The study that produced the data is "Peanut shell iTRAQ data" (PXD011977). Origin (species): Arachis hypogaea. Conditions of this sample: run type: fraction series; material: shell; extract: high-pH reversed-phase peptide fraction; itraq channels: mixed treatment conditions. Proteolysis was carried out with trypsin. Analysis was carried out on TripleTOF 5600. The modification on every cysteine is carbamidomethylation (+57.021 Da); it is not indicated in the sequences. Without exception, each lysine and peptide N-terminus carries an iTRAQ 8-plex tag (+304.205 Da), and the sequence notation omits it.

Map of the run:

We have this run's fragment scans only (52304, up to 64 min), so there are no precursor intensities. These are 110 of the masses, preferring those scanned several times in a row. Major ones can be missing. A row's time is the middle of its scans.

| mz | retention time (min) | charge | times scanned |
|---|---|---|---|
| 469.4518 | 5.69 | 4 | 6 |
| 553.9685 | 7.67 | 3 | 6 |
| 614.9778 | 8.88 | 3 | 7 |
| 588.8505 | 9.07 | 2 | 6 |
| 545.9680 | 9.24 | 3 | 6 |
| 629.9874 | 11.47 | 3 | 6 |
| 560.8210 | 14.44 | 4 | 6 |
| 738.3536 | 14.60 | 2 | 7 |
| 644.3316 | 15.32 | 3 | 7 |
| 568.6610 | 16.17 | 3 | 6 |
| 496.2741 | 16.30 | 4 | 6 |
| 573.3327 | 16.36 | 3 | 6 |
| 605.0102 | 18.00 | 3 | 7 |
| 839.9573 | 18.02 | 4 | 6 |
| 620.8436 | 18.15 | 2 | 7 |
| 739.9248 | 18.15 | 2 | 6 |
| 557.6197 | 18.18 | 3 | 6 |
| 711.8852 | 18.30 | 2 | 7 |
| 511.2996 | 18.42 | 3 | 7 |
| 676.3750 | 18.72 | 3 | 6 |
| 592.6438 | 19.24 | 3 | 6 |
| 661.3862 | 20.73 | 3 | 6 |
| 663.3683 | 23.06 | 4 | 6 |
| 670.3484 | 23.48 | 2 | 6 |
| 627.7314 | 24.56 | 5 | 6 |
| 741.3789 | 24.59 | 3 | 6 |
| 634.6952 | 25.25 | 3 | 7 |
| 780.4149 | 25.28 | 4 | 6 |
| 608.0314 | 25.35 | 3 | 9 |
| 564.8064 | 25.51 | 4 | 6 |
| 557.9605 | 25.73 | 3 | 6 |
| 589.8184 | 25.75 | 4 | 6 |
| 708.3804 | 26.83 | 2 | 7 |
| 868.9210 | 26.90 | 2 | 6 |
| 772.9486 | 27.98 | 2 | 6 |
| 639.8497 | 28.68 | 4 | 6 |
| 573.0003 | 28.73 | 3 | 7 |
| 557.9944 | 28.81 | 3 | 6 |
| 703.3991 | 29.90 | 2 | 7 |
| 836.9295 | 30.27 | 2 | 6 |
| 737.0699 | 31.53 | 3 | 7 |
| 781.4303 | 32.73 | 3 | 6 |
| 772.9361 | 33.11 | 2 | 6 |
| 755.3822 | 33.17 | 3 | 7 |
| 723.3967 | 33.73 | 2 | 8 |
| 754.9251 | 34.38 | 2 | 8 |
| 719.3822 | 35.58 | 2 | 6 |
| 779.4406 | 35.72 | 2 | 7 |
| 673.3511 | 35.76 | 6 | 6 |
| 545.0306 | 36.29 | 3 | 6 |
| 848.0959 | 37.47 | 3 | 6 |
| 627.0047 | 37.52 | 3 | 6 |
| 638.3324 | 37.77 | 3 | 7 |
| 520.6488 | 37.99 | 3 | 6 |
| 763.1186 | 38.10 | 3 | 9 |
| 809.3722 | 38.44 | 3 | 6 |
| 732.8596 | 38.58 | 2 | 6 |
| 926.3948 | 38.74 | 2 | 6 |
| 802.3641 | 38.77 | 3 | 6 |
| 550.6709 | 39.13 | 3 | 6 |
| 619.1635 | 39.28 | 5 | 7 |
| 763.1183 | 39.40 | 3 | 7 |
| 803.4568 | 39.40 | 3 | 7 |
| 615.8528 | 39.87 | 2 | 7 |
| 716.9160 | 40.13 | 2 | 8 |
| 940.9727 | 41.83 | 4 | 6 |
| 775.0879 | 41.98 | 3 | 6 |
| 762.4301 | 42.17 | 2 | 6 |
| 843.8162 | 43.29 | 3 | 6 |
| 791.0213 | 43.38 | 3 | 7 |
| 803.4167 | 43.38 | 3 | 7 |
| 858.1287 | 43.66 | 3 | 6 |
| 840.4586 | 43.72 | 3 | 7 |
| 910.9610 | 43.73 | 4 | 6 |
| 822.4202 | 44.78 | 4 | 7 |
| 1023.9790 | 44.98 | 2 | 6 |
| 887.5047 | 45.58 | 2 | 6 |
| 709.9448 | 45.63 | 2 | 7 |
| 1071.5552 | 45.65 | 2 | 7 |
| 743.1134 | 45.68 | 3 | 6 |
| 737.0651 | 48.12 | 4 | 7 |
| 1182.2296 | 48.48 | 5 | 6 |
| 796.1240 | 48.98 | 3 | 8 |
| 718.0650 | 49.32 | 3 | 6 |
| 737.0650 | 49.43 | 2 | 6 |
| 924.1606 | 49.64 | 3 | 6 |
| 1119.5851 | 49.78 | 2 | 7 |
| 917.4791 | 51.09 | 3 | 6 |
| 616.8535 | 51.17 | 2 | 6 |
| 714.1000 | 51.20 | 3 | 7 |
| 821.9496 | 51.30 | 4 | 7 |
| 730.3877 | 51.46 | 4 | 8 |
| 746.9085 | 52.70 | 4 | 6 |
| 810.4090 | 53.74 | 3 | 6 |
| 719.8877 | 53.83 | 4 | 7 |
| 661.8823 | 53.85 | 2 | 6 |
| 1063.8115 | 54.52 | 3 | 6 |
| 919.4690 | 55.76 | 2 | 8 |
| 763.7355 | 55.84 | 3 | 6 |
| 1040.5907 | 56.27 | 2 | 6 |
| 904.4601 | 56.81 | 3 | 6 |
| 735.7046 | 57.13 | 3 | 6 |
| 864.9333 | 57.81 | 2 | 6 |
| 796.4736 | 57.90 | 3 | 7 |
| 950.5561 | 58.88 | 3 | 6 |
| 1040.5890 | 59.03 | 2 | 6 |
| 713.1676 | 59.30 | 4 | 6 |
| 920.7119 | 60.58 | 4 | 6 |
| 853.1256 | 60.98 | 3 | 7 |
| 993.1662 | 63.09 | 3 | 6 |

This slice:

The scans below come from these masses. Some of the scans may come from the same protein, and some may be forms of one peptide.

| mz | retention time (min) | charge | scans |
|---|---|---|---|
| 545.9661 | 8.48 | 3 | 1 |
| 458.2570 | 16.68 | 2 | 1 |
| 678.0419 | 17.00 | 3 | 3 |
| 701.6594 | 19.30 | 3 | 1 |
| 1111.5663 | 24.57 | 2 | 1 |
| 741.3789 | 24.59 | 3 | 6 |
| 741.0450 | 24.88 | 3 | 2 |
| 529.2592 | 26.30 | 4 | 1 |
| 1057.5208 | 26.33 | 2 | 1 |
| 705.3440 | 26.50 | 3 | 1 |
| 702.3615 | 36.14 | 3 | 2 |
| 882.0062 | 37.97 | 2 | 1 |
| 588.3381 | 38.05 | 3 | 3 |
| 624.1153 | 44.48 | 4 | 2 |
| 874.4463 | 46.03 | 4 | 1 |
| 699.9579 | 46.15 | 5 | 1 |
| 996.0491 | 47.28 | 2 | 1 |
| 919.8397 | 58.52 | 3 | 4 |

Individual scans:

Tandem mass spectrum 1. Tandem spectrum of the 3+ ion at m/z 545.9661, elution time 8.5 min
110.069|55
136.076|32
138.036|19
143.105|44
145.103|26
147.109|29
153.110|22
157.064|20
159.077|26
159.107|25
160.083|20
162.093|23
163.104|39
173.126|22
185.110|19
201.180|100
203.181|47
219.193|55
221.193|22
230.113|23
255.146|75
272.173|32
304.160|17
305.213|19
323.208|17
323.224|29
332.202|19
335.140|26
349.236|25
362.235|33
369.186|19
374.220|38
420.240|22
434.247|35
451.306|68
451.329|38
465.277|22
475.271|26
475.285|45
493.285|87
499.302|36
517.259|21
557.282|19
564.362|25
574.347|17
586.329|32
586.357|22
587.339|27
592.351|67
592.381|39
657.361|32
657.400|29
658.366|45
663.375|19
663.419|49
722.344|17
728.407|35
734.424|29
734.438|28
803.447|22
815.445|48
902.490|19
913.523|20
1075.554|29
Interpretation: no peptide assigned

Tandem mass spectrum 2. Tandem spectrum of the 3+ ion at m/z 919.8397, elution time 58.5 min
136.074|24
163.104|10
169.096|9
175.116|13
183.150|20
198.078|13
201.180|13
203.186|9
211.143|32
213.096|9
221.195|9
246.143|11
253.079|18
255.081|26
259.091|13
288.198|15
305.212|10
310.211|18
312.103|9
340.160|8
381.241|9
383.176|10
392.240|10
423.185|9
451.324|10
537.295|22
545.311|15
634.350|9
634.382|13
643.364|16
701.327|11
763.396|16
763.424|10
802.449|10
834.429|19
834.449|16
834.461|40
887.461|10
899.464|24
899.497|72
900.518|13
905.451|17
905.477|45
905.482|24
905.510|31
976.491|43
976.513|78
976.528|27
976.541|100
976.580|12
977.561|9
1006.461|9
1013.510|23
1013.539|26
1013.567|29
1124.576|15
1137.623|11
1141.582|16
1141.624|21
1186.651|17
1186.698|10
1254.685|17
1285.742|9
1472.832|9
Interpretation: SLEEAAAPLVAFLQNPSAVQELR
Probability: 99%
Also possible: none found
Peak identities:
136.074|24 = none
163.104|10 = none
169.096|9 = none
175.116|13 = y1
183.150|20 = none
198.078|13 = none
201.180|13 = none
203.186|9 = none
211.143|32 = none
213.096|9 = none
221.195|9 = none
246.143|11 = none
253.079|18 = none
255.081|26 = none
259.091|13 = none
288.198|15 = y2
305.212|10 = intact tag
310.211|18 = internal PLV
312.103|9 = none
340.160|8 = internal QNP
381.241|9 = none
383.176|10 = none
392.240|10 = b1
423.185|9 = none
451.324|10 = none
537.295|22 = none
545.311|15 = y4
634.350|9 = none
634.382|13 = b3
643.364|16 = none
701.327|11 = none
763.396|16 = none
763.424|10 = b4
802.449|10 = y7
834.429|19 = none
834.449|16 = b5
834.461|40 = y15-NH3²⁺
887.461|10 = b6-H2O
899.464|24 = none
899.497|72 = y8
900.518|13 = none
905.451|17 = none
905.477|45 = none
905.482|24 = b6
905.510|31 = none
976.491|43 = none
976.513|78 = none
976.528|27 = b7
976.541|100 = none
976.580|12 = none
977.561|9 = none
1006.461|9 = none
1013.510|23 = none
1013.539|26 = y9
1013.567|29 = none
1124.576|15 = y10-NH3
1137.623|11 = none
1141.582|16 = y10
1141.624|21 = none
1186.651|17 = b9
1186.698|10 = none
1254.685|17 = y11
1285.742|9 = b10
1472.832|9 = none

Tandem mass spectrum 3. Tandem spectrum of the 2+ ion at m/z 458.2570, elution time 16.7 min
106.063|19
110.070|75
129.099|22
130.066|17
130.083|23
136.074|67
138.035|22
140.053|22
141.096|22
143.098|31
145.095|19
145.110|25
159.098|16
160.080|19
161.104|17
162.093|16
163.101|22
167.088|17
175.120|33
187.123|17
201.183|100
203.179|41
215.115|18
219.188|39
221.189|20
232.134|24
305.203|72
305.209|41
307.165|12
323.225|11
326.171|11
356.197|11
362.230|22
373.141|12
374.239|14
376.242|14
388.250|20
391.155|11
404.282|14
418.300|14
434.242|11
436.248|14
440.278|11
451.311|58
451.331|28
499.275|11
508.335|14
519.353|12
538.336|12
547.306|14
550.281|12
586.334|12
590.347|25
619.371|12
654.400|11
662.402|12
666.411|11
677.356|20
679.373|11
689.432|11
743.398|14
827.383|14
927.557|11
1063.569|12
Interpretation: unassigned

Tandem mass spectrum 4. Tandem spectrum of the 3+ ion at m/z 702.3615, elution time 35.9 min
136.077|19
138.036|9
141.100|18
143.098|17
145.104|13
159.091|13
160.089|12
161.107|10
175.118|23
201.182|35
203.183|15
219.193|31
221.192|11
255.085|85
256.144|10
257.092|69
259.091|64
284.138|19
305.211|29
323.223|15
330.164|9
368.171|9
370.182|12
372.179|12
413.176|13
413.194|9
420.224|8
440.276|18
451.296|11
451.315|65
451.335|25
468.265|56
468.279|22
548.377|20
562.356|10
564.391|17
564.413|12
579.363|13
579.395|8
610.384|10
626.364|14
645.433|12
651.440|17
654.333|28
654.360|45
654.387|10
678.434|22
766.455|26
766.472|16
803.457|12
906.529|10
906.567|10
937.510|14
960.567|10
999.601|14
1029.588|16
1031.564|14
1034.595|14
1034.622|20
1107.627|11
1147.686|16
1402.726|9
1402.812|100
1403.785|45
Interpretation: YWPWEDGTN[+0.9840]SLK
Probability: 98%
Also possible: none found
Peak identities:
136.077|19 = Y immonium
138.036|9 = none
141.100|18 = none
143.098|17 = none
145.104|13 = none
159.091|13 = W immonium
160.089|12 = none
161.107|10 = none
175.118|23 = none
201.182|35 = none
203.183|15 = none
219.193|31 = none
221.192|11 = none
255.085|85 = none
256.144|10 = none
257.092|69 = none
259.091|64 = none
284.138|19 = none
305.211|29 = none
323.223|15 = none
330.164|9 = none
368.171|9 = none
370.182|12 = none
372.179|12 = none
413.176|13 = none
413.194|9 = none
420.224|8 = none
440.276|18 = a1
451.296|11 = none
451.315|65 = y1
451.335|25 = none
468.265|56 = none
468.279|22 = b1
548.377|20 = none
562.356|10 = none
564.391|17 = none
564.413|12 = y2
579.363|13 = none
579.395|8 = none
610.384|10 = none
626.364|14 = a2
645.433|12 = none
651.440|17 = y3
654.333|28 = none
654.360|45 = b2
654.387|10 = none
678.434|22 = none
766.455|26 = y4
766.472|16 = none
803.457|12 = none
906.529|10 = y6-H2O
906.567|10 = none
937.510|14 = b4
960.567|10 = none
999.601|14 = none
1029.588|16 = none
1031.564|14 = none
1034.595|14 = none
1034.622|20 = none
1107.627|11 = none
1147.686|16 = none
1402.726|9 = none
1402.812|100 = none
1403.785|45 = none

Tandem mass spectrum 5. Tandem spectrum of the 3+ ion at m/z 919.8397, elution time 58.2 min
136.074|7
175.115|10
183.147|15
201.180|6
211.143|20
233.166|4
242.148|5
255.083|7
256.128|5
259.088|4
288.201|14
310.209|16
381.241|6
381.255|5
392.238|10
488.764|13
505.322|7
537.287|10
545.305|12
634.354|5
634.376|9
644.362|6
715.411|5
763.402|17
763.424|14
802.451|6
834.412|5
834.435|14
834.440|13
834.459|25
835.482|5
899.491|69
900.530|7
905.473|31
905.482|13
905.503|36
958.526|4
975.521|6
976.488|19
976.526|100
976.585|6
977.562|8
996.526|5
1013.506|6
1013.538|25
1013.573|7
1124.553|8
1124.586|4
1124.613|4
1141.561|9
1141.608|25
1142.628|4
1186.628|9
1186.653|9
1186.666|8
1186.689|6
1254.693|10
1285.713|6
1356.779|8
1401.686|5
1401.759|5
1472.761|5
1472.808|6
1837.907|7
The same precursor as scan 2 and at about the same time. Recurring here: that scan's b10, y2, y4, y7, y8, y9, y10 and y11.
Interpretation: SLEEAAAPLVAFLQNPSAVQELR
Probability: 99%
Also possible: none found
Peak identities:
136.074|7 = none
175.115|10 = none
183.147|15 = none
201.180|6 = none
211.143|20 = internal PL
233.166|4 = none
242.148|5 = internal LQ
255.083|7 = none
256.128|5 = internal PSA
259.088|4 = none
288.201|14 = y2
310.209|16 = none
381.241|6 = none
381.255|5 = none
392.238|10 = b1
488.764|13 = none
505.322|7 = b2
537.287|10 = none
545.305|12 = y4
634.354|5 = none
634.376|9 = b3
644.362|6 = y5
715.411|5 = y6
763.402|17 = none
763.424|14 = b4
802.451|6 = y7
834.412|5 = none
834.435|14 = none
834.440|13 = none
834.459|25 = b5
835.482|5 = none
899.491|69 = y8
900.530|7 = none
905.473|31 = none
905.482|13 = b6
905.503|36 = none
958.526|4 = b7-H2O
975.521|6 = none
976.488|19 = none
976.526|100 = b7
976.585|6 = none
977.562|8 = none
996.526|5 = y9-NH3
1013.506|6 = none
1013.538|25 = y9
1013.573|7 = none
1124.553|8 = none
1124.586|4 = y10-NH3
1124.613|4 = none
1141.561|9 = none
1141.608|25 = y10
1142.628|4 = none
1186.628|9 = none
1186.653|9 = none
1186.666|8 = b9
1186.689|6 = none
1254.693|10 = y11
1285.713|6 = b10
1356.779|8 = b11
1401.686|5 = none
1401.759|5 = y12
1472.761|5 = none
1472.808|6 = y13
1837.907|7 = none

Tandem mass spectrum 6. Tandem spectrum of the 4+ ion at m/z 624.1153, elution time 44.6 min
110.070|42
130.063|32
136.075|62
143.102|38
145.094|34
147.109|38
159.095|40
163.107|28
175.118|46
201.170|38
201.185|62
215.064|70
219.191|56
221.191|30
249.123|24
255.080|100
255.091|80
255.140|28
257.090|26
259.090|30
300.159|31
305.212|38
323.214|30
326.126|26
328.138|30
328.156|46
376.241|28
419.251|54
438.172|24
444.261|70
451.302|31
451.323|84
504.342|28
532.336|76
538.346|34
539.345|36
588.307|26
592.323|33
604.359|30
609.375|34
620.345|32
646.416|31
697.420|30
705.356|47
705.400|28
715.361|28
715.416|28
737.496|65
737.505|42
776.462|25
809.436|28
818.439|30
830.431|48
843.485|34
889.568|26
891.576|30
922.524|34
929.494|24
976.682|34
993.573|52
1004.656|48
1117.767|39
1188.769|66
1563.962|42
Interpretation: KPGLIALFDVDGTLTAPR selected as M+1
Probability: 90%
Also possible: none found
Peak identities:
110.070|42 = none
130.063|32 = none
136.075|62 = none
143.102|38 = none
145.094|34 = none
147.109|38 = none
159.095|40 = none
163.107|28 = none
175.118|46 = y1
201.170|38 = none
201.185|62 = none
215.064|70 = none
219.191|56 = none
221.191|30 = none
249.123|24 = none
255.080|100 = none
255.091|80 = none
255.140|28 = y2-NH3
257.090|26 = none
259.090|30 = none
300.159|31 = none
305.212|38 = intact tag
323.214|30 = none
326.126|26 = none
328.138|30 = none
328.156|46 = none
376.241|28 = none
419.251|54 = none
438.172|24 = none
444.261|70 = y4
451.302|31 = none
451.323|84 = none
504.342|28 = none
532.336|76 = none
538.346|34 = none
539.345|36 = none
588.307|26 = none
592.323|33 = none
604.359|30 = none
609.375|34 = none
620.345|32 = none
646.416|31 = none
697.420|30 = none
705.356|47 = none
705.400|28 = none
715.361|28 = none
715.416|28 = y7
737.496|65 = none
737.505|42 = b1
776.462|25 = none
809.436|28 = none
818.439|30 = none
830.431|48 = y8
843.485|34 = none
889.568|26 = none
891.576|30 = b3
922.524|34 = none
929.494|24 = y9
976.682|34 = none
993.573|52 = none
1004.656|48 = b4
1117.767|39 = b5
1188.769|66 = b6
1563.962|42 = b9

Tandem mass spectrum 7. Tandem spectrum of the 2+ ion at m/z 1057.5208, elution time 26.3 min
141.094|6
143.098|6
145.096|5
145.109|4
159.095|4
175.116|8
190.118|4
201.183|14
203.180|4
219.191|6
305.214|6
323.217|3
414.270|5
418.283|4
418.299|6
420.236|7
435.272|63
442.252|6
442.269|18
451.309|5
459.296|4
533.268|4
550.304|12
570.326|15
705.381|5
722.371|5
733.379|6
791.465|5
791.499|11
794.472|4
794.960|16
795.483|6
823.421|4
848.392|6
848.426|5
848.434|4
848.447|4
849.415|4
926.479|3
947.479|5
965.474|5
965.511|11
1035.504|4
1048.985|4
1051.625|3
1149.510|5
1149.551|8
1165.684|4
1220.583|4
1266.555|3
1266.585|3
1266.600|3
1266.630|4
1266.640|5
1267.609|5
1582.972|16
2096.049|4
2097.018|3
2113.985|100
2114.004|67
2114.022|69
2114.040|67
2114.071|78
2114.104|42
Interpretation: HQYDWDAATTAN[+0.9840]FLR
Probability: 98%
Also possible: none found
Peak identities:
141.094|6 = none
143.098|6 = none
145.096|5 = none
145.109|4 = none
159.095|4 = none
175.116|8 = y1
190.118|4 = none
201.183|14 = none
203.180|4 = none
219.191|6 = none
305.214|6 = none
323.217|3 = none
414.270|5 = a1
418.283|4 = none
418.299|6 = none
420.236|7 = none
435.272|63 = y3
442.252|6 = none
442.269|18 = b1
451.309|5 = none
459.296|4 = none
533.268|4 = y4-NH3
550.304|12 = y4
570.326|15 = b2
705.381|5 = a3
722.371|5 = y6
733.379|6 = b3
791.465|5 = none
791.499|11 = none
794.472|4 = none
794.960|16 = none
795.483|6 = none
823.421|4 = y7
848.392|6 = none
848.426|5 = b4
848.434|4 = none
848.447|4 = none
849.415|4 = none
926.479|3 = none
947.479|5 = y9-H2O
965.474|5 = none
965.511|11 = y9
1035.504|4 = none
1048.985|4 = parent-NH3²⁺
1051.625|3 = none
1149.510|5 = b6
1149.551|8 = none
1165.684|4 = none
1220.583|4 = b7
1266.555|3 = none
1266.585|3 = none
1266.600|3 = y11
1266.630|4 = none
1266.640|5 = none
1267.609|5 = y11 M+1
1582.972|16 = none
2096.049|4 = none
2097.018|3 = none
2113.985|100 = none
2114.004|67 = parent
2114.022|69 = none
2114.040|67 = none
2114.071|78 = none
2114.104|42 = none

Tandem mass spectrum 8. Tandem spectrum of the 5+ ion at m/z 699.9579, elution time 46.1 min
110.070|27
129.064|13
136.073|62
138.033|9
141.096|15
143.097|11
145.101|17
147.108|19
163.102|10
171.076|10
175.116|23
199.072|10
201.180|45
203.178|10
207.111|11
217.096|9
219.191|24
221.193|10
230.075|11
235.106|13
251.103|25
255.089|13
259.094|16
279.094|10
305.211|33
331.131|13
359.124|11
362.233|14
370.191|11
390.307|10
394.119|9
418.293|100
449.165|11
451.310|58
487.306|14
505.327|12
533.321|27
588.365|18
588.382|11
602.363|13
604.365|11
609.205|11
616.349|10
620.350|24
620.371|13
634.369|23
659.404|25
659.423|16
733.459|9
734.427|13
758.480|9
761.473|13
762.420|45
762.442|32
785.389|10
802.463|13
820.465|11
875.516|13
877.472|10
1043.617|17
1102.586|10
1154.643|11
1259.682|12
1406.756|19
Interpretation: ISEQLGSTVTNDYDYVFSEN[+0.9840]GLVAHK
Probability: 85%
Also possible: another sequence or form (prob. 15%)
Peak identities:
110.070|27 = H immonium
129.064|13 = none
136.073|62 = Y immonium
138.033|9 = none
141.096|15 = none
143.097|11 = none
145.101|17 = none
147.108|19 = none
163.102|10 = none
171.076|10 = none
175.116|23 = none
199.072|10 = none
201.180|45 = none
203.178|10 = none
207.111|11 = none
217.096|9 = none
219.191|24 = none
221.193|10 = none
230.075|11 = none
235.106|13 = none
251.103|25 = none
255.089|13 = none
259.094|16 = none
279.094|10 = none
305.211|33 = intact tag
331.131|13 = none
359.124|11 = none
362.233|14 = none
370.191|11 = none
390.307|10 = a1
394.119|9 = none
418.293|100 = b1
449.165|11 = none
451.310|58 = y1
487.306|14 = none
505.327|12 = b2
533.321|27 = none
588.365|18 = none
588.382|11 = y2
602.363|13 = none
604.365|11 = none
609.205|11 = none
616.349|10 = b3-H2O
620.350|24 = none
620.371|13 = none
634.369|23 = b3
659.404|25 = none
659.423|16 = y3
733.459|9 = none
734.427|13 = none
758.480|9 = y4
761.473|13 = none
762.420|45 = b4
762.442|32 = none
785.389|10 = none
802.463|13 = none
820.465|11 = none
875.516|13 = b5
877.472|10 = none
1043.617|17 = y7
1102.586|10 = b8-H2O
1154.643|11 = y8-H2O
1259.682|12 = y9
1406.756|19 = y10

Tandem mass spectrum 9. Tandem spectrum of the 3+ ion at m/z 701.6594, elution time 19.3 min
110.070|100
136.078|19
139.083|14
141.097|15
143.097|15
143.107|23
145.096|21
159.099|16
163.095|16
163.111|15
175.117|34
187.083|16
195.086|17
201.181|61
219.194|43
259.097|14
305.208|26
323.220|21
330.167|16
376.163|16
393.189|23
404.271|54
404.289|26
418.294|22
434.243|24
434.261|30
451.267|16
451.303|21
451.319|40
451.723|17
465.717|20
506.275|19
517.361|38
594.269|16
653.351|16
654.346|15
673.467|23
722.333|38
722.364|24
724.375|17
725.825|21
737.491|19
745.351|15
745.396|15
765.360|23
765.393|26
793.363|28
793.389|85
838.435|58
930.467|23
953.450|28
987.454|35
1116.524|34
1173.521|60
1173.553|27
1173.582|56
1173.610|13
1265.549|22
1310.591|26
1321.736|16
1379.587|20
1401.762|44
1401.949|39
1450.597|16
Interpretation: ECAGAHGYDNAFLSMR
Probability: 99%
Also possible: none found
Peak identities:
110.070|100 = H immonium
136.078|19 = Y immonium
139.083|14 = none
141.097|15 = none
143.097|15 = none
143.107|23 = none
145.096|21 = none
159.099|16 = none
163.095|16 = none
163.111|15 = none
175.117|34 = y1
187.083|16 = none
195.086|17 = internal HG
201.181|61 = none
219.194|43 = none
259.097|14 = none
305.208|26 = none
323.220|21 = none
330.167|16 = none
376.163|16 = y3-NH3
393.189|23 = y3
404.271|54 = none
404.289|26 = none
418.294|22 = none
434.243|24 = none
434.261|30 = b1
451.267|16 = none
451.303|21 = none
451.319|40 = none
451.723|17 = none
465.717|20 = b6²⁺
506.275|19 = y4
517.361|38 = none
594.269|16 = none
653.351|16 = y5
654.346|15 = none
673.467|23 = none
722.333|38 = b4
722.364|24 = none
724.375|17 = y6
725.825|21 = b11²⁺
737.491|19 = none
745.351|15 = none
745.396|15 = none
765.360|23 = none
765.393|26 = none
793.363|28 = none
793.389|85 = b5
838.435|58 = y7
930.467|23 = none
953.450|28 = y8
987.454|35 = b7
1116.524|34 = y9
1173.521|60 = y10
1173.553|27 = none
1173.582|56 = none
1173.610|13 = none
1265.549|22 = b9
1310.591|26 = y11
1321.736|16 = none
1379.587|20 = b10
1401.762|44 = none
1401.949|39 = none
1450.597|16 = none

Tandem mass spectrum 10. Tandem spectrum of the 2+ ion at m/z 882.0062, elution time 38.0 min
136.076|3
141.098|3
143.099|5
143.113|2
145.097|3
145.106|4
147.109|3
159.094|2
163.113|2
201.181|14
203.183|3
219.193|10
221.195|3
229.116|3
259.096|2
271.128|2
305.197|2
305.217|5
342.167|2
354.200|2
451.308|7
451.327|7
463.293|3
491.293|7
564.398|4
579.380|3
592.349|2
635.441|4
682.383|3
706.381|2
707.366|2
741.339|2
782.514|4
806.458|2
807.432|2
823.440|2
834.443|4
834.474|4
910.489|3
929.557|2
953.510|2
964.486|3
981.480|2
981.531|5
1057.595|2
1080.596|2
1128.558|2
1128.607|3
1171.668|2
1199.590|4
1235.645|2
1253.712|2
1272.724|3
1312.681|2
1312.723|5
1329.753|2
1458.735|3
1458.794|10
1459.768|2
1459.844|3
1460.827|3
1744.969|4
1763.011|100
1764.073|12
Interpretation: WTNQFFALK
Probability: 99%
Also possible: none found
Peak identities:
136.076|3 = none
141.098|3 = none
143.099|5 = none
143.113|2 = none
145.097|3 = none
145.106|4 = none
147.109|3 = none
159.094|2 = W immonium
163.113|2 = none
201.181|14 = none
203.183|3 = none
219.193|10 = none
221.195|3 = none
229.116|3 = none
259.096|2 = none
271.128|2 = none
305.197|2 = none
305.217|5 = none
342.167|2 = none
354.200|2 = none
451.308|7 = none
451.327|7 = y1
463.293|3 = a1
491.293|7 = b1
564.398|4 = y2
579.380|3 = none
592.349|2 = b2
635.441|4 = y3
682.383|3 = none
706.381|2 = b3
707.366|2 = none
741.339|2 = none
782.514|4 = y4
806.458|2 = none
807.432|2 = none
823.440|2 = none
834.443|4 = b4
834.474|4 = none
910.489|3 = none
929.557|2 = none
953.510|2 = none
964.486|3 = b5-NH3
981.480|2 = none
981.531|5 = none
1057.595|2 = none
1080.596|2 = none
1128.558|2 = b6
1128.607|3 = none
1171.668|2 = y7
1199.590|4 = none
1235.645|2 = none
1253.712|2 = none
1272.724|3 = y8
1312.681|2 = b8
1312.723|5 = none
1329.753|2 = none
1458.735|3 = none
1458.794|10 = none
1459.768|2 = none
1459.844|3 = none
1460.827|3 = none
1744.969|4 = none
1763.011|100 = parent
1764.073|12 = none

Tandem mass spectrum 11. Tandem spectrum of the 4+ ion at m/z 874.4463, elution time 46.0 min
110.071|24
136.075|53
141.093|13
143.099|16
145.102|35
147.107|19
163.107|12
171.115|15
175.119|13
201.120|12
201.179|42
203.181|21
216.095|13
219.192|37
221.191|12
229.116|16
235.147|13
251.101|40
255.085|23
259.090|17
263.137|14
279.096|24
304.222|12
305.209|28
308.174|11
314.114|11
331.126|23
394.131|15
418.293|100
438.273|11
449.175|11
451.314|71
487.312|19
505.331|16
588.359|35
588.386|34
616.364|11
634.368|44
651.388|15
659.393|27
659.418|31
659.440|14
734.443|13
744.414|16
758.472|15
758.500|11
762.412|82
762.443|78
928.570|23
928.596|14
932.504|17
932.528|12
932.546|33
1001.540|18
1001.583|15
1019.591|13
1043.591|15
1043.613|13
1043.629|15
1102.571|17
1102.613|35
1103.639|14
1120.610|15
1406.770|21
Relative to scan 8, this peptide measures about 1.00 Da lighter. Recurring here: that scan's b1, b2, b3, y1, y2, y3 and y4.
Interpretation: ISEQLGSTVTNDYDYVFSENGLVAHK
Probability: 90%
Also possible: none found
Peak identities:
110.071|24 = H immonium
136.075|53 = Y immonium
141.093|13 = none
143.099|16 = none
145.102|35 = none
147.107|19 = none
163.107|12 = none
171.115|15 = none
175.119|13 = none
201.120|12 = none
201.179|42 = none
203.181|21 = none
216.095|13 = none
219.192|37 = none
221.191|12 = none
229.116|16 = none
235.147|13 = none
251.101|40 = none
255.085|23 = none
259.090|17 = none
263.137|14 = none
279.096|24 = none
304.222|12 = none
305.209|28 = intact tag
308.174|11 = none
314.114|11 = none
331.126|23 = internal TND
394.131|15 = none
418.293|100 = b1
438.273|11 = none
449.175|11 = none
451.314|71 = y1
487.312|19 = b2-H2O
505.331|16 = b2
588.359|35 = none
588.386|34 = y2
616.364|11 = b3-H2O
634.368|44 = b3
651.388|15 = none
659.393|27 = none
659.418|31 = y3
659.440|14 = none
734.443|13 = none
744.414|16 = b4-H2O
758.472|15 = y4
758.500|11 = none
762.412|82 = none
762.443|78 = b4
928.570|23 = none
928.596|14 = y6
932.504|17 = none
932.528|12 = b6
932.546|33 = none
1001.540|18 = b7-H2O
1001.583|15 = none
1019.591|13 = none
1043.591|15 = none
1043.613|13 = none
1043.629|15 = none
1102.571|17 = none
1102.613|35 = b8-H2O
1103.639|14 = none
1120.610|15 = b8
1406.770|21 = none

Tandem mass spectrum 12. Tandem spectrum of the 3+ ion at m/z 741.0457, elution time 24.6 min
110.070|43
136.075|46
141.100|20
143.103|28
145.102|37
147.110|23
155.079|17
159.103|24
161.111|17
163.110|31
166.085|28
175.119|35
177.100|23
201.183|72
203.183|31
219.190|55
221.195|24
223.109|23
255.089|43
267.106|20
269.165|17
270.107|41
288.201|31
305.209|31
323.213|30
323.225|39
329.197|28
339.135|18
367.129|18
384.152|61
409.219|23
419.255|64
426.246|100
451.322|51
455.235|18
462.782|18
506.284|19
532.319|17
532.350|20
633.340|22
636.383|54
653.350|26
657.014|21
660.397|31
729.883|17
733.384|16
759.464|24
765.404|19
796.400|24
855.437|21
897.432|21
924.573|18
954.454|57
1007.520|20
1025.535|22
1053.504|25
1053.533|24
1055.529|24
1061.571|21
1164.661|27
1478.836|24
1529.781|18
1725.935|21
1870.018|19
Interpretation: NSFEDGVLGTTCPIPPGR
Probability: 99%
Also possible: none found
Peak identities:
110.070|43 = none
136.075|46 = none
141.100|20 = none
143.103|28 = none
145.102|37 = none
147.110|23 = none
155.079|17 = none
159.103|24 = none
161.111|17 = none
163.110|31 = none
166.085|28 = none
175.119|35 = y1
177.100|23 = none
201.183|72 = none
203.183|31 = none
219.190|55 = none
221.195|24 = none
223.109|23 = none
255.089|43 = none
267.106|20 = none
269.165|17 = none
270.107|41 = none
288.201|31 = none
305.209|31 = none
323.213|30 = none
323.225|39 = none
329.197|28 = y3
339.135|18 = none
367.129|18 = none
384.152|61 = none
409.219|23 = y4-NH3
419.255|64 = b1
426.246|100 = y4
451.322|51 = none
455.235|18 = none
462.782|18 = none
506.284|19 = b2
532.319|17 = none
532.350|20 = none
633.340|22 = none
636.383|54 = y6
653.350|26 = b3
657.014|21 = none
660.397|31 = none
729.883|17 = none
733.384|16 = none
759.464|24 = none
765.404|19 = none
796.400|24 = y7
855.437|21 = none
897.432|21 = b5
924.573|18 = none
954.454|57 = b6
1007.520|20 = none
1025.535|22 = none
1053.504|25 = b7
1053.533|24 = none
1055.529|24 = y10
1061.571|21 = none
1164.661|27 = none
1478.836|24 = none
1529.781|18 = none
1725.935|21 = none
1870.018|19 = none

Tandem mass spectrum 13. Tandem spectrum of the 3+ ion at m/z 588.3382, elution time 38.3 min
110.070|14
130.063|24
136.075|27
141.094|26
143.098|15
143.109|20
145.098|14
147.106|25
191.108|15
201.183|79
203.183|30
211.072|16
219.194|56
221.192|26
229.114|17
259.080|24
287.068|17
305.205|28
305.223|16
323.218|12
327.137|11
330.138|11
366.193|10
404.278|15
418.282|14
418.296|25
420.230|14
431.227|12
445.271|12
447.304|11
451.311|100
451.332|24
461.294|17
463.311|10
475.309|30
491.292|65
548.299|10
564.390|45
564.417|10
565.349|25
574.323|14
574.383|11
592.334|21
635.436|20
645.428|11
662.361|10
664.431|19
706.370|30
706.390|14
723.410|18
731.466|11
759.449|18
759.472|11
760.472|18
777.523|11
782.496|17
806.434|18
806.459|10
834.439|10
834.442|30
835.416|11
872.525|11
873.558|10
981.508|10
Same neutral mass as scan 10, at another charge and at about the same time. The peaks in common include that scan's b1, b2, b3, b4 and y3.
Interpretation: WTNQFFALK
Probability: 99%
Also possible: none found
Peak identities:
110.070|14 = none
130.063|24 = none
136.075|27 = none
141.094|26 = none
143.098|15 = none
143.109|20 = none
145.098|14 = none
147.106|25 = none
191.108|15 = none
201.183|79 = none
203.183|30 = none
211.072|16 = none
219.194|56 = none
221.192|26 = none
229.114|17 = none
259.080|24 = none
287.068|17 = none
305.205|28 = none
305.223|16 = none
323.218|12 = none
327.137|11 = none
330.138|11 = none
366.193|10 = none
404.278|15 = none
418.282|14 = none
418.296|25 = none
420.230|14 = none
431.227|12 = none
445.271|12 = none
447.304|11 = none
451.311|100 = y1
451.332|24 = none
461.294|17 = none
463.311|10 = none
475.309|30 = none
491.292|65 = b1
548.299|10 = none
564.390|45 = none
564.417|10 = none
565.349|25 = none
574.323|14 = b2-H2O
574.383|11 = none
592.334|21 = b2
635.436|20 = y3
645.428|11 = none
662.361|10 = none
664.431|19 = none
706.370|30 = none
706.390|14 = b3
723.410|18 = none
731.466|11 = none
759.449|18 = none
759.472|11 = none
760.472|18 = none
777.523|11 = none
782.496|17 = y4
806.434|18 = none
806.459|10 = none
834.439|10 = none
834.442|30 = b4
835.416|11 = none
872.525|11 = none
873.558|10 = none
981.508|10 = b5

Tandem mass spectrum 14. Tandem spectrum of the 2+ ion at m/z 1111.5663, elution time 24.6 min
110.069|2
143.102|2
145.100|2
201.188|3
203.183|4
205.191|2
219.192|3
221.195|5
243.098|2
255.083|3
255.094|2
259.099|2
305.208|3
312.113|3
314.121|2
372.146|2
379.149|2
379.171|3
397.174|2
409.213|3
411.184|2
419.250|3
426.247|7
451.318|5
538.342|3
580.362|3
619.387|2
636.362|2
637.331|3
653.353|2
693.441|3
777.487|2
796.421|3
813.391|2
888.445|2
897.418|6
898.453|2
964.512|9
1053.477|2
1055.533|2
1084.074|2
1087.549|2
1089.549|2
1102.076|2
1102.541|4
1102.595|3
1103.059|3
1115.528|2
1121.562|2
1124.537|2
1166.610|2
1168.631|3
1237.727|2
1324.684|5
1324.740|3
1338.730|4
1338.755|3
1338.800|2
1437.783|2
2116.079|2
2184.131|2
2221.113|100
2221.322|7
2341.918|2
Interpretation: NSFEDGVLGTTCPIPPGR selected as M+1
Probability: 90%
Also possible: none found
Peak identities:
110.069|2 = none
143.102|2 = none
145.100|2 = none
201.188|3 = none
203.183|4 = none
205.191|2 = none
219.192|3 = none
221.195|5 = none
243.098|2 = none
255.083|3 = none
255.094|2 = none
259.099|2 = none
305.208|3 = none
312.113|3 = none
314.121|2 = none
372.146|2 = none
379.149|2 = none
379.171|3 = none
397.174|2 = none
409.213|3 = y4-NH3
411.184|2 = none
419.250|3 = b1
426.247|7 = y4
451.318|5 = none
538.342|3 = none
580.362|3 = none
619.387|2 = none
636.362|2 = none
637.331|3 = none
653.353|2 = b3
693.441|3 = none
777.487|2 = none
796.421|3 = y7
813.391|2 = none
888.445|2 = none
897.418|6 = b5
898.453|2 = none
964.512|9 = none
1053.477|2 = none
1055.533|2 = y10
1084.074|2 = none
1087.549|2 = none
1089.549|2 = none
1102.076|2 = parent-H2O²⁺
1102.541|4 = parent-NH3²⁺
1102.595|3 = none
1103.059|3 = none
1115.528|2 = none
1121.562|2 = none
1124.537|2 = none
1166.610|2 = b8
1168.631|3 = y11
1237.727|2 = none
1324.684|5 = b10
1324.740|3 = none
1338.730|4 = none
1338.755|3 = none
1338.800|2 = none
1437.783|2 = none
2116.079|2 = none
2184.131|2 = none
2221.113|100 = none
2221.322|7 = none
2341.918|2 = none

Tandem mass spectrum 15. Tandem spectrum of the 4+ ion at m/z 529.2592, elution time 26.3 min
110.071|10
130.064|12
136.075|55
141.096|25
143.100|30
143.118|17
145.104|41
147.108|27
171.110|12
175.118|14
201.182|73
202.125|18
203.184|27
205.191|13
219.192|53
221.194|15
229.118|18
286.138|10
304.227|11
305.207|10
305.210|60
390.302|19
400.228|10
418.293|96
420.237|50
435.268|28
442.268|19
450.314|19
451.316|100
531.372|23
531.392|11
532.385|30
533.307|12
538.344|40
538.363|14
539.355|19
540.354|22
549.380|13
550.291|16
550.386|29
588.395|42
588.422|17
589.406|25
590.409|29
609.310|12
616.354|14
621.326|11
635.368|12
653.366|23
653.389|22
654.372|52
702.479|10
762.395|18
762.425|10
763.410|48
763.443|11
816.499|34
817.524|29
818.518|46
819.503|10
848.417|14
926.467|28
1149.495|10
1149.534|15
Same neutral mass as scan 7, in a different charge state and at about the same time. Recurring here: scan 7's b1, b4, b6, y1, y3 and y4.
Interpretation: HQYDWDAATTAN[+0.9840]FLR
Probability: 70%
Also possible: another sequence or form (prob. 30%)
Peak identities:
110.071|10 = H immonium
130.064|12 = none
136.075|55 = Y immonium
141.096|25 = none
143.100|30 = none
143.118|17 = none
145.104|41 = none
147.108|27 = none
171.110|12 = none
175.118|14 = y1
201.182|73 = none
202.125|18 = none
203.184|27 = none
205.191|13 = none
219.192|53 = none
221.194|15 = none
229.118|18 = none
286.138|10 = none
304.227|11 = none
305.207|10 = none
305.210|60 = intact tag
390.302|19 = none
400.228|10 = none
418.293|96 = none
420.237|50 = none
435.268|28 = y3
442.268|19 = b1
450.314|19 = none
451.316|100 = none
531.372|23 = none
531.392|11 = none
532.385|30 = none
533.307|12 = none
538.344|40 = none
538.363|14 = none
539.355|19 = none
540.354|22 = none
549.380|13 = none
550.291|16 = y4
550.386|29 = none
588.395|42 = none
588.422|17 = none
589.406|25 = none
590.409|29 = none
609.310|12 = none
616.354|14 = none
621.326|11 = y5
635.368|12 = none
653.366|23 = none
653.389|22 = none
654.372|52 = none
702.479|10 = none
762.395|18 = none
762.425|10 = none
763.410|48 = none
763.443|11 = none
816.499|34 = none
817.524|29 = none
818.518|46 = none
819.503|10 = none
848.417|14 = b4
926.467|28 = none
1149.495|10 = none
1149.534|15 = b6

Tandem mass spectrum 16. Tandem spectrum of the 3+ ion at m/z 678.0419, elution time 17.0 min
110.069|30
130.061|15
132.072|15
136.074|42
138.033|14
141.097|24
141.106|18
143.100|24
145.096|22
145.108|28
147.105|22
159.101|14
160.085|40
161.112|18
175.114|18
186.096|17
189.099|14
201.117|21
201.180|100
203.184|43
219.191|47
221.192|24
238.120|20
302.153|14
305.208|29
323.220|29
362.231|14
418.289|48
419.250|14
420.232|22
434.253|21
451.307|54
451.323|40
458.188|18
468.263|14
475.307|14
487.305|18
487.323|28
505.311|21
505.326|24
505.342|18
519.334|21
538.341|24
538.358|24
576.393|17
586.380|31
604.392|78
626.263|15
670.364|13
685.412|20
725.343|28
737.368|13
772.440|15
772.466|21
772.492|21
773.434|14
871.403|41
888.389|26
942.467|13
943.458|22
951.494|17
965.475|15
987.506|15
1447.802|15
Interpretation: LSVPASSDQASFSK
Probability: 99%
Also possible: none found
Peak identities:
110.069|30 = none
130.061|15 = none
132.072|15 = none
136.074|42 = none
138.033|14 = none
141.097|24 = none
141.106|18 = none
143.100|24 = none
145.096|22 = none
145.108|28 = none
147.105|22 = none
159.101|14 = none
160.085|40 = none
161.112|18 = none
175.114|18 = none
186.096|17 = none
189.099|14 = none
201.117|21 = none
201.180|100 = none
203.184|43 = none
219.191|47 = none
221.192|24 = none
238.120|20 = none
302.153|14 = none
305.208|29 = intact tag
323.220|29 = none
362.231|14 = none
418.289|48 = b1
419.250|14 = none
420.232|22 = none
434.253|21 = none
451.307|54 = none
451.323|40 = y1
458.188|18 = internal PASSD
468.263|14 = none
475.307|14 = none
487.305|18 = none
487.323|28 = b2-H2O
505.311|21 = none
505.326|24 = b2
505.342|18 = none
519.334|21 = none
538.341|24 = none
538.358|24 = y2
576.393|17 = a3
586.380|31 = b3-H2O
604.392|78 = b3
626.263|15 = none
670.364|13 = none
685.412|20 = y3
725.343|28 = none
737.368|13 = none
772.440|15 = y4
772.466|21 = none
772.492|21 = b5
773.434|14 = none
871.403|41 = none
888.389|26 = none
942.467|13 = none
943.458|22 = none
951.494|17 = none
965.475|15 = none
987.506|15 = none
1447.802|15 = none

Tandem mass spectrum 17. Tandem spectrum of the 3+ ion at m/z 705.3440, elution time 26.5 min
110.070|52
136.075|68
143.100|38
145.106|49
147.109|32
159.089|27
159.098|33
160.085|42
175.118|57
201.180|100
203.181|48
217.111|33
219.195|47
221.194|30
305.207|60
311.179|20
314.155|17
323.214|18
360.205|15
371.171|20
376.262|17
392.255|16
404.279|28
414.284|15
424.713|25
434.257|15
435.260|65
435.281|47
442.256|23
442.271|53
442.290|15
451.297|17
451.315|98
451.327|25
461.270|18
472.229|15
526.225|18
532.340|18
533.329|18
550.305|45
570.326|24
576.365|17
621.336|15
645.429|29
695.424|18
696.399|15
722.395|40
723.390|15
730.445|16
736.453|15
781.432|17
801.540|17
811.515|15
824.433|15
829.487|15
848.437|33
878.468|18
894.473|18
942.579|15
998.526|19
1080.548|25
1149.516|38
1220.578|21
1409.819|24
The same neutral mass as scan 7, in a different charge state and at about the same time. Recurring here: that scan's b1, b2, b4, b6, b7, y1 and y4.
Interpretation: HQYDWDAATTAN[+0.9840]FLR
Probability: 98%
Also possible: none found
Peak identities:
110.070|52 = H immonium
136.075|68 = Y immonium
143.100|38 = none
145.106|49 = none
147.109|32 = none
159.089|27 = W immonium
159.098|33 = none
160.085|42 = none
175.118|57 = y1
201.180|100 = none
203.181|48 = none
217.111|33 = none
219.195|47 = none
221.194|30 = none
305.207|60 = none
311.179|20 = none
314.155|17 = none
323.214|18 = none
360.205|15 = none
371.171|20 = none
376.262|17 = none
392.255|16 = none
404.279|28 = none
414.284|15 = a1
424.713|25 = b4²⁺
434.257|15 = none
435.260|65 = none
435.281|47 = none
442.256|23 = none
442.271|53 = b1
442.290|15 = none
451.297|17 = none
451.315|98 = none
451.327|25 = none
461.270|18 = none
472.229|15 = none
526.225|18 = none
532.340|18 = none
533.329|18 = none
550.305|45 = y4
570.326|24 = b2
576.365|17 = none
621.336|15 = y5
645.429|29 = none
695.424|18 = none
696.399|15 = none
722.395|40 = y6
723.390|15 = none
730.445|16 = none
736.453|15 = none
781.432|17 = none
801.540|17 = none
811.515|15 = none
824.433|15 = none
829.487|15 = none
848.437|33 = b4
878.468|18 = none
894.473|18 = y8
942.579|15 = none
998.526|19 = none
1080.548|25 = y10
1149.516|38 = b6
1220.578|21 = b7
1409.819|24 = none

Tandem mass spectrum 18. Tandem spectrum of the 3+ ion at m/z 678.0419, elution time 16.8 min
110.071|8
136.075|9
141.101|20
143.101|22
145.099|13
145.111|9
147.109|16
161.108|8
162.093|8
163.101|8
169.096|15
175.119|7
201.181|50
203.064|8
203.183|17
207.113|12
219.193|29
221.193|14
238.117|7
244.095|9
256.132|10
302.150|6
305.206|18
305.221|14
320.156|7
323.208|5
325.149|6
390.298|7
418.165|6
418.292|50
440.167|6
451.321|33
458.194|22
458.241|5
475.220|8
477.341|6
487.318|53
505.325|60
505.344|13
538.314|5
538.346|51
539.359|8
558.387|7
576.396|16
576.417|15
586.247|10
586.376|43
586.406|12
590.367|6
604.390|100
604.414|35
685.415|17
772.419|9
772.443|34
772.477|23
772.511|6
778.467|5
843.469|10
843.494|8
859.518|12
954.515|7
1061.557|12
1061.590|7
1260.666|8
Same precursor as scan 16 and at about the same time. Recurring here: that scan's b1, b2, b3, b5, y1, y2, y3 and y4.
Interpretation: LSVPASSDQASFSK
Probability: 99%
Also possible: none found
Peak identities:
110.071|8 = none
136.075|9 = none
141.101|20 = internal PA-CO
143.101|22 = none
145.099|13 = none
145.111|9 = none
147.109|16 = none
161.108|8 = none
162.093|8 = none
163.101|8 = none
169.096|15 = internal PA
175.119|7 = none
201.181|50 = none
203.064|8 = internal SD
203.183|17 = none
207.113|12 = none
219.193|29 = none
221.193|14 = none
238.117|7 = none
244.095|9 = none
256.132|10 = none
302.150|6 = none
305.206|18 = none
305.221|14 = none
320.156|7 = none
323.208|5 = none
325.149|6 = none
390.298|7 = a1
418.165|6 = none
418.292|50 = b1
440.167|6 = none
451.321|33 = y1
458.194|22 = none
458.241|5 = none
475.220|8 = none
477.341|6 = a2
487.318|53 = b2-H2O
505.325|60 = b2
505.344|13 = none
538.314|5 = none
538.346|51 = y2
539.359|8 = none
558.387|7 = none
576.396|16 = a3
576.417|15 = none
586.247|10 = internal PASSDQ
586.376|43 = b3-H2O
586.406|12 = none
590.367|6 = none
604.390|100 = b3
604.414|35 = none
685.415|17 = y3
772.419|9 = none
772.443|34 = y4
772.477|23 = b5
772.511|6 = none
778.467|5 = none
843.469|10 = none
843.494|8 = y5
859.518|12 = b6
954.515|7 = y6-NH3
1061.557|12 = none
1061.590|7 = b8
1260.666|8 = b10

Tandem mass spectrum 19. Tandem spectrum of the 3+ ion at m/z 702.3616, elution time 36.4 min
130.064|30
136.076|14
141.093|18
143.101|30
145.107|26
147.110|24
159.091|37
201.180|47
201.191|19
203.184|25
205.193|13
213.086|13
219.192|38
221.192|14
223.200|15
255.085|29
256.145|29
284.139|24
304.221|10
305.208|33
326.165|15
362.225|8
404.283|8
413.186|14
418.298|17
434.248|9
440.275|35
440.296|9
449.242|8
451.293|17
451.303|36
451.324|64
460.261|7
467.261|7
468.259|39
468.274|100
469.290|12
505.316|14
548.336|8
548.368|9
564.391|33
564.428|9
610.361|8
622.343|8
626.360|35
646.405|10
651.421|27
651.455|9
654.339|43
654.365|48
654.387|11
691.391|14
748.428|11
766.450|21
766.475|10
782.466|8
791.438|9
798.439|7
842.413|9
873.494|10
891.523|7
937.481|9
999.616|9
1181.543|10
The same precursor as scan 4 and at about the same time. The peaks in common include scan 4's b1, b2, y1 and y4.
Interpretation: YWPWEDGTN[+0.9840]SLK
Probability: 98%
Also possible: none found
Peak identities:
130.064|30 = none
136.076|14 = Y immonium
141.093|18 = none
143.101|30 = none
145.107|26 = none
147.110|24 = none
159.091|37 = W immonium
201.180|47 = none
201.191|19 = none
203.184|25 = none
205.193|13 = none
213.086|13 = none
219.192|38 = none
221.192|14 = none
223.200|15 = none
255.085|29 = none
256.145|29 = none
284.139|24 = none
304.221|10 = none
305.208|33 = intact tag
326.165|15 = none
362.225|8 = none
404.283|8 = none
413.186|14 = none
418.298|17 = none
434.248|9 = y5²⁺
440.275|35 = a1
440.296|9 = none
449.242|8 = none
451.293|17 = none
451.303|36 = none
451.324|64 = y1
460.261|7 = none
467.261|7 = none
468.259|39 = none
468.274|100 = b1
469.290|12 = none
505.316|14 = none
548.336|8 = none
548.368|9 = none
564.391|33 = y2
564.428|9 = none
610.361|8 = none
622.343|8 = none
626.360|35 = a2
646.405|10 = none
651.421|27 = y3
651.455|9 = none
654.339|43 = none
654.365|48 = b2
654.387|11 = none
691.391|14 = none
748.428|11 = none
766.450|21 = y4
766.475|10 = none
782.466|8 = none
791.438|9 = none
798.439|7 = none
842.413|9 = none
873.494|10 = none
891.523|7 = none
937.481|9 = b4
999.616|9 = none
1181.543|10 = b6

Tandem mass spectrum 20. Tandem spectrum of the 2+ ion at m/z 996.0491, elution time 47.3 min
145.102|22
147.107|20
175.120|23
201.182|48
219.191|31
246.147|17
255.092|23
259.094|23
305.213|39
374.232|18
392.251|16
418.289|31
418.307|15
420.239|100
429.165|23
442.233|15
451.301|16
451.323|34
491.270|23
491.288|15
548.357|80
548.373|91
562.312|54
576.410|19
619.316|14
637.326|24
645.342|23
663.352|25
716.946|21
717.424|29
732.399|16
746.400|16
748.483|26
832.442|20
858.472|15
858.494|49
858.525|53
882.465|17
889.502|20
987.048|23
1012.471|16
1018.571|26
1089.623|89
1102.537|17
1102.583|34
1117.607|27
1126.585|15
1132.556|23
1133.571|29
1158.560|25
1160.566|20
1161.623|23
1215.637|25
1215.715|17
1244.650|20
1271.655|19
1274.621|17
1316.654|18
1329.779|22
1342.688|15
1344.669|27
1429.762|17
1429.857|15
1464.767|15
Interpretation: N[+0.9840]AATLIEDGTLAELVR
Probability: 99%
Also possible: none found
Peak identities:
145.102|22 = none
147.107|20 = none
175.120|23 = y1
201.182|48 = none
219.191|31 = none
246.147|17 = none
255.092|23 = none
259.094|23 = none
305.213|39 = intact tag
374.232|18 = none
392.251|16 = a1
418.289|31 = none
418.307|15 = none
420.239|100 = b1
429.165|23 = none
442.233|15 = none
451.301|16 = none
451.323|34 = none
491.270|23 = b2
491.288|15 = none
548.357|80 = none
548.373|91 = none
562.312|54 = b3
576.410|19 = none
619.316|14 = none
637.326|24 = none
645.342|23 = b4-H2O
663.352|25 = b4
716.946|21 = none
717.424|29 = none
732.399|16 = none
746.400|16 = none
748.483|26 = none
832.442|20 = none
858.472|15 = none
858.494|49 = y8
858.525|53 = none
882.465|17 = none
889.502|20 = none
987.048|23 = parent-H2O²⁺
1012.471|16 = none
1018.571|26 = b7
1089.623|89 = none
1102.537|17 = none
1102.583|34 = y10
1117.607|27 = none
1126.585|15 = none
1132.556|23 = none
1133.571|29 = b8
1158.560|25 = none
1160.566|20 = none
1161.623|23 = none
1215.637|25 = y11
1215.715|17 = none
1244.650|20 = none
1271.655|19 = none
1274.621|17 = b10-NH3
1316.654|18 = none
1329.779|22 = none
1342.688|15 = none
1344.669|27 = none
1429.762|17 = y13
1429.857|15 = none
1464.767|15 = none

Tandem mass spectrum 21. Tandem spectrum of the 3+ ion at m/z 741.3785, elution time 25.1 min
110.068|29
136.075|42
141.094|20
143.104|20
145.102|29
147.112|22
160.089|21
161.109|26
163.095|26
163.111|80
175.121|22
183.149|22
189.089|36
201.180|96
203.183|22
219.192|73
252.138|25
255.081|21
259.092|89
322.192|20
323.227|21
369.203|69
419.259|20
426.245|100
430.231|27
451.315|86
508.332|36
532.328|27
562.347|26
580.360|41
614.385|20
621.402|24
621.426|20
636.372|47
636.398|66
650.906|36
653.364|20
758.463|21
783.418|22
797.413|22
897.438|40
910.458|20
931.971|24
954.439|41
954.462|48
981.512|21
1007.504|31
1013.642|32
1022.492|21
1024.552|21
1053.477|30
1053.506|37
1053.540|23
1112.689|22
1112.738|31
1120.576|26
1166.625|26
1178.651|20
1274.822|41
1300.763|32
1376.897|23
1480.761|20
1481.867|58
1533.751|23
Interpretation: NSFEDGVLGTTCPIPPGR selected as M+1
Probability: 65%
Also possible: another sequence or form (prob. 35%)
Peak identities:
110.068|29 = none
136.075|42 = none
141.094|20 = none
143.104|20 = none
145.102|29 = none
147.112|22 = none
160.089|21 = none
161.109|26 = none
163.095|26 = none
163.111|80 = none
175.121|22 = y1
183.149|22 = none
189.089|36 = none
201.180|96 = none
203.183|22 = none
219.192|73 = none
252.138|25 = none
255.081|21 = none
259.092|89 = none
322.192|20 = none
323.227|21 = none
369.203|69 = none
419.259|20 = b1
426.245|100 = y4
430.231|27 = none
451.315|86 = none
508.332|36 = none
532.328|27 = none
562.347|26 = none
580.360|41 = none
614.385|20 = none
621.402|24 = none
621.426|20 = none
636.372|47 = y6
636.398|66 = none
650.906|36 = none
653.364|20 = b3
758.463|21 = none
783.418|22 = none
797.413|22 = none
897.438|40 = b5
910.458|20 = none
931.971|24 = none
954.439|41 = b6
954.462|48 = none
981.512|21 = none
1007.504|31 = none
1013.642|32 = none
1022.492|21 = none
1024.552|21 = none
1053.477|30 = none
1053.506|37 = b7
1053.540|23 = none
1112.689|22 = none
1112.738|31 = none
1120.576|26 = none
1166.625|26 = none
1178.651|20 = none
1274.822|41 = none
1300.763|32 = none
1376.897|23 = none
1480.761|20 = none
1481.867|58 = none
1533.751|23 = none

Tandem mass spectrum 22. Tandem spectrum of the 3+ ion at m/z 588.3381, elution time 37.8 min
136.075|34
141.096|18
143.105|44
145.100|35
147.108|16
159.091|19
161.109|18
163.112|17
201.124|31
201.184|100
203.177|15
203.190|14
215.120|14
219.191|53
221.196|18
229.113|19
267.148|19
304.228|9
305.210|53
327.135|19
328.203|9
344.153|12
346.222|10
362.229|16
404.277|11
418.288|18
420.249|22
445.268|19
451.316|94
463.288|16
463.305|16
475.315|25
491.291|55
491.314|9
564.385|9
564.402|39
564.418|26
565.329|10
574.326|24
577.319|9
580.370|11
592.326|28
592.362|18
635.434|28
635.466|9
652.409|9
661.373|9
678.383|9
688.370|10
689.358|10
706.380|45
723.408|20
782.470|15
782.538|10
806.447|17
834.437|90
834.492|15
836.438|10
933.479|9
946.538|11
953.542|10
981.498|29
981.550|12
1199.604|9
Same precursor as scan 13. Recurring here: that scan's b1, b2, b3, b4, b5, y1 and y3.
Interpretation: WTNQFFALK
Probability: 99%
Also possible: none found
Peak identities:
136.075|34 = none
141.096|18 = none
143.105|44 = none
145.100|35 = none
147.108|16 = none
159.091|19 = W immonium
161.109|18 = none
163.112|17 = none
201.124|31 = none
201.184|100 = none
203.177|15 = none
203.190|14 = none
215.120|14 = none
219.191|53 = none
221.196|18 = none
229.113|19 = none
267.148|19 = none
304.228|9 = none
305.210|53 = intact tag
327.135|19 = none
328.203|9 = none
344.153|12 = internal TNQ
346.222|10 = none
362.229|16 = none
404.277|11 = none
418.288|18 = none
420.249|22 = none
445.268|19 = none
451.316|94 = y1
463.288|16 = a1
463.305|16 = none
475.315|25 = none
491.291|55 = b1
491.314|9 = none
564.385|9 = none
564.402|39 = y2
564.418|26 = none
565.329|10 = none
574.326|24 = b2-H2O
577.319|9 = none
580.370|11 = none
592.326|28 = b2
592.362|18 = none
635.434|28 = y3
635.466|9 = none
652.409|9 = none
661.373|9 = none
678.383|9 = a3
688.370|10 = b3-H2O
689.358|10 = b3-NH3
706.380|45 = b3
723.408|20 = none
782.470|15 = none
782.538|10 = none
806.447|17 = a4
834.437|90 = b4
834.492|15 = none
836.438|10 = none
933.479|9 = none
946.538|11 = none
953.542|10 = none
981.498|29 = b5
981.550|12 = none
1199.604|9 = b7

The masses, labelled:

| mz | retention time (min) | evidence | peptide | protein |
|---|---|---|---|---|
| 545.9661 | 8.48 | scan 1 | unlabelled | - |
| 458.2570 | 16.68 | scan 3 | unlabelled | - |
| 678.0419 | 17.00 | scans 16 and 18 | LSVPASSDQASFSK | mitogen-activated protein kinase kinase (A0A445EP42) |
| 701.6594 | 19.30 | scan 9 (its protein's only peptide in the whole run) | ECAGAHGYDNAFLSMR | Uncharacterized protein (A0A445D3G2) (rests on one peptide) |
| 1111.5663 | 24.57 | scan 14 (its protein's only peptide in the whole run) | NSFEDGVLGTTCPIPPGR selected as M+1 | L-ascorbate oxidase (A0A445BRK8) (rests on one peptide) |
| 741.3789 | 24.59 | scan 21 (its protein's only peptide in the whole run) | NSFEDGVLGTTCPIPPGR selected as M+1 (uncertain) | L-ascorbate oxidase (A0A445BRK8), if the peptide is right (rests on one peptide) |
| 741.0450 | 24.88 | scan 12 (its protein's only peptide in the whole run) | NSFEDGVLGTTCPIPPGR | L-ascorbate oxidase (A0A445BRK8) (rests on one peptide) |
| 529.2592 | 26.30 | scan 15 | HQYDWDAATTAN[+0.9840]FLR (uncertain) | Xylose isomerase (A0A445A0D9), if the peptide is right |
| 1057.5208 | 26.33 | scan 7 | HQYDWDAATTAN[+0.9840]FLR | Xylose isomerase (A0A445A0D9) |
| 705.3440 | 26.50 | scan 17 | HQYDWDAATTAN[+0.9840]FLR | Xylose isomerase (A0A445A0D9) |
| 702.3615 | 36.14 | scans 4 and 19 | YWPWEDGTN[+0.9840]SLK | Xylose isomerase (A0A445A0D9) |
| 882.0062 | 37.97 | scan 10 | WTNQFFALK | mitogen-activated protein kinase kinase (A0A445EP42) |
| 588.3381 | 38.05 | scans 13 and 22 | WTNQFFALK | mitogen-activated protein kinase kinase (A0A445EP42) |
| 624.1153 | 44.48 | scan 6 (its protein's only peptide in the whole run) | KPGLIALFDVDGTLTAPR selected as M+1 | Phosphomannomutase (A0A445DDG6) (rests on one peptide) |
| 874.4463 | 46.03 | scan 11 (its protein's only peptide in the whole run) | ISEQLGSTVTNDYDYVFSENGLVAHK | Phosphomannomutase (A0A445DDG6) (rests on one peptide) |
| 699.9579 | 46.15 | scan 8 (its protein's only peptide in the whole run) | ISEQLGSTVTNDYDYVFSEN[+0.9840]GLVAHK | Phosphomannomutase (A0A445DDG6) (rests on one peptide) |
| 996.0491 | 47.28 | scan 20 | N[+0.9840]AATLIEDGTLAELVR | Xylose isomerase (A0A445A0D9) |
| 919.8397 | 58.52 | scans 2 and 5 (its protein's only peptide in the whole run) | SLEEAAAPLVAFLQNPSAVQELR | Eukaryotic translation initiation factor 3 subunit E (A0A445E0S1) (rests on one peptide) |

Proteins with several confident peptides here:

- Scans 4, 7, 17, 19 and 20: 3 peptides of Xylose isomerase (Ahy_B03g064806, A0A445A0D9). These scans cover residues 106-117, 306-320 and 434-449 of its 501 residues. Scan 15 may belong here too.
- Scans 6, 8 and 11: 2 peptides of Phosphomannomutase (Ahy_A04g018356, A0A445DDG6). These scans cover residues 5-22 and 53-78 of its 247 residues.
- Scans 10, 13, 16, 18 and 22: 2 peptides of mitogen-activated protein kinase kinase (Ahy_A01g001675, A0A445EP42). These scans cover residues 12-25 and 94-102 of its 359 residues.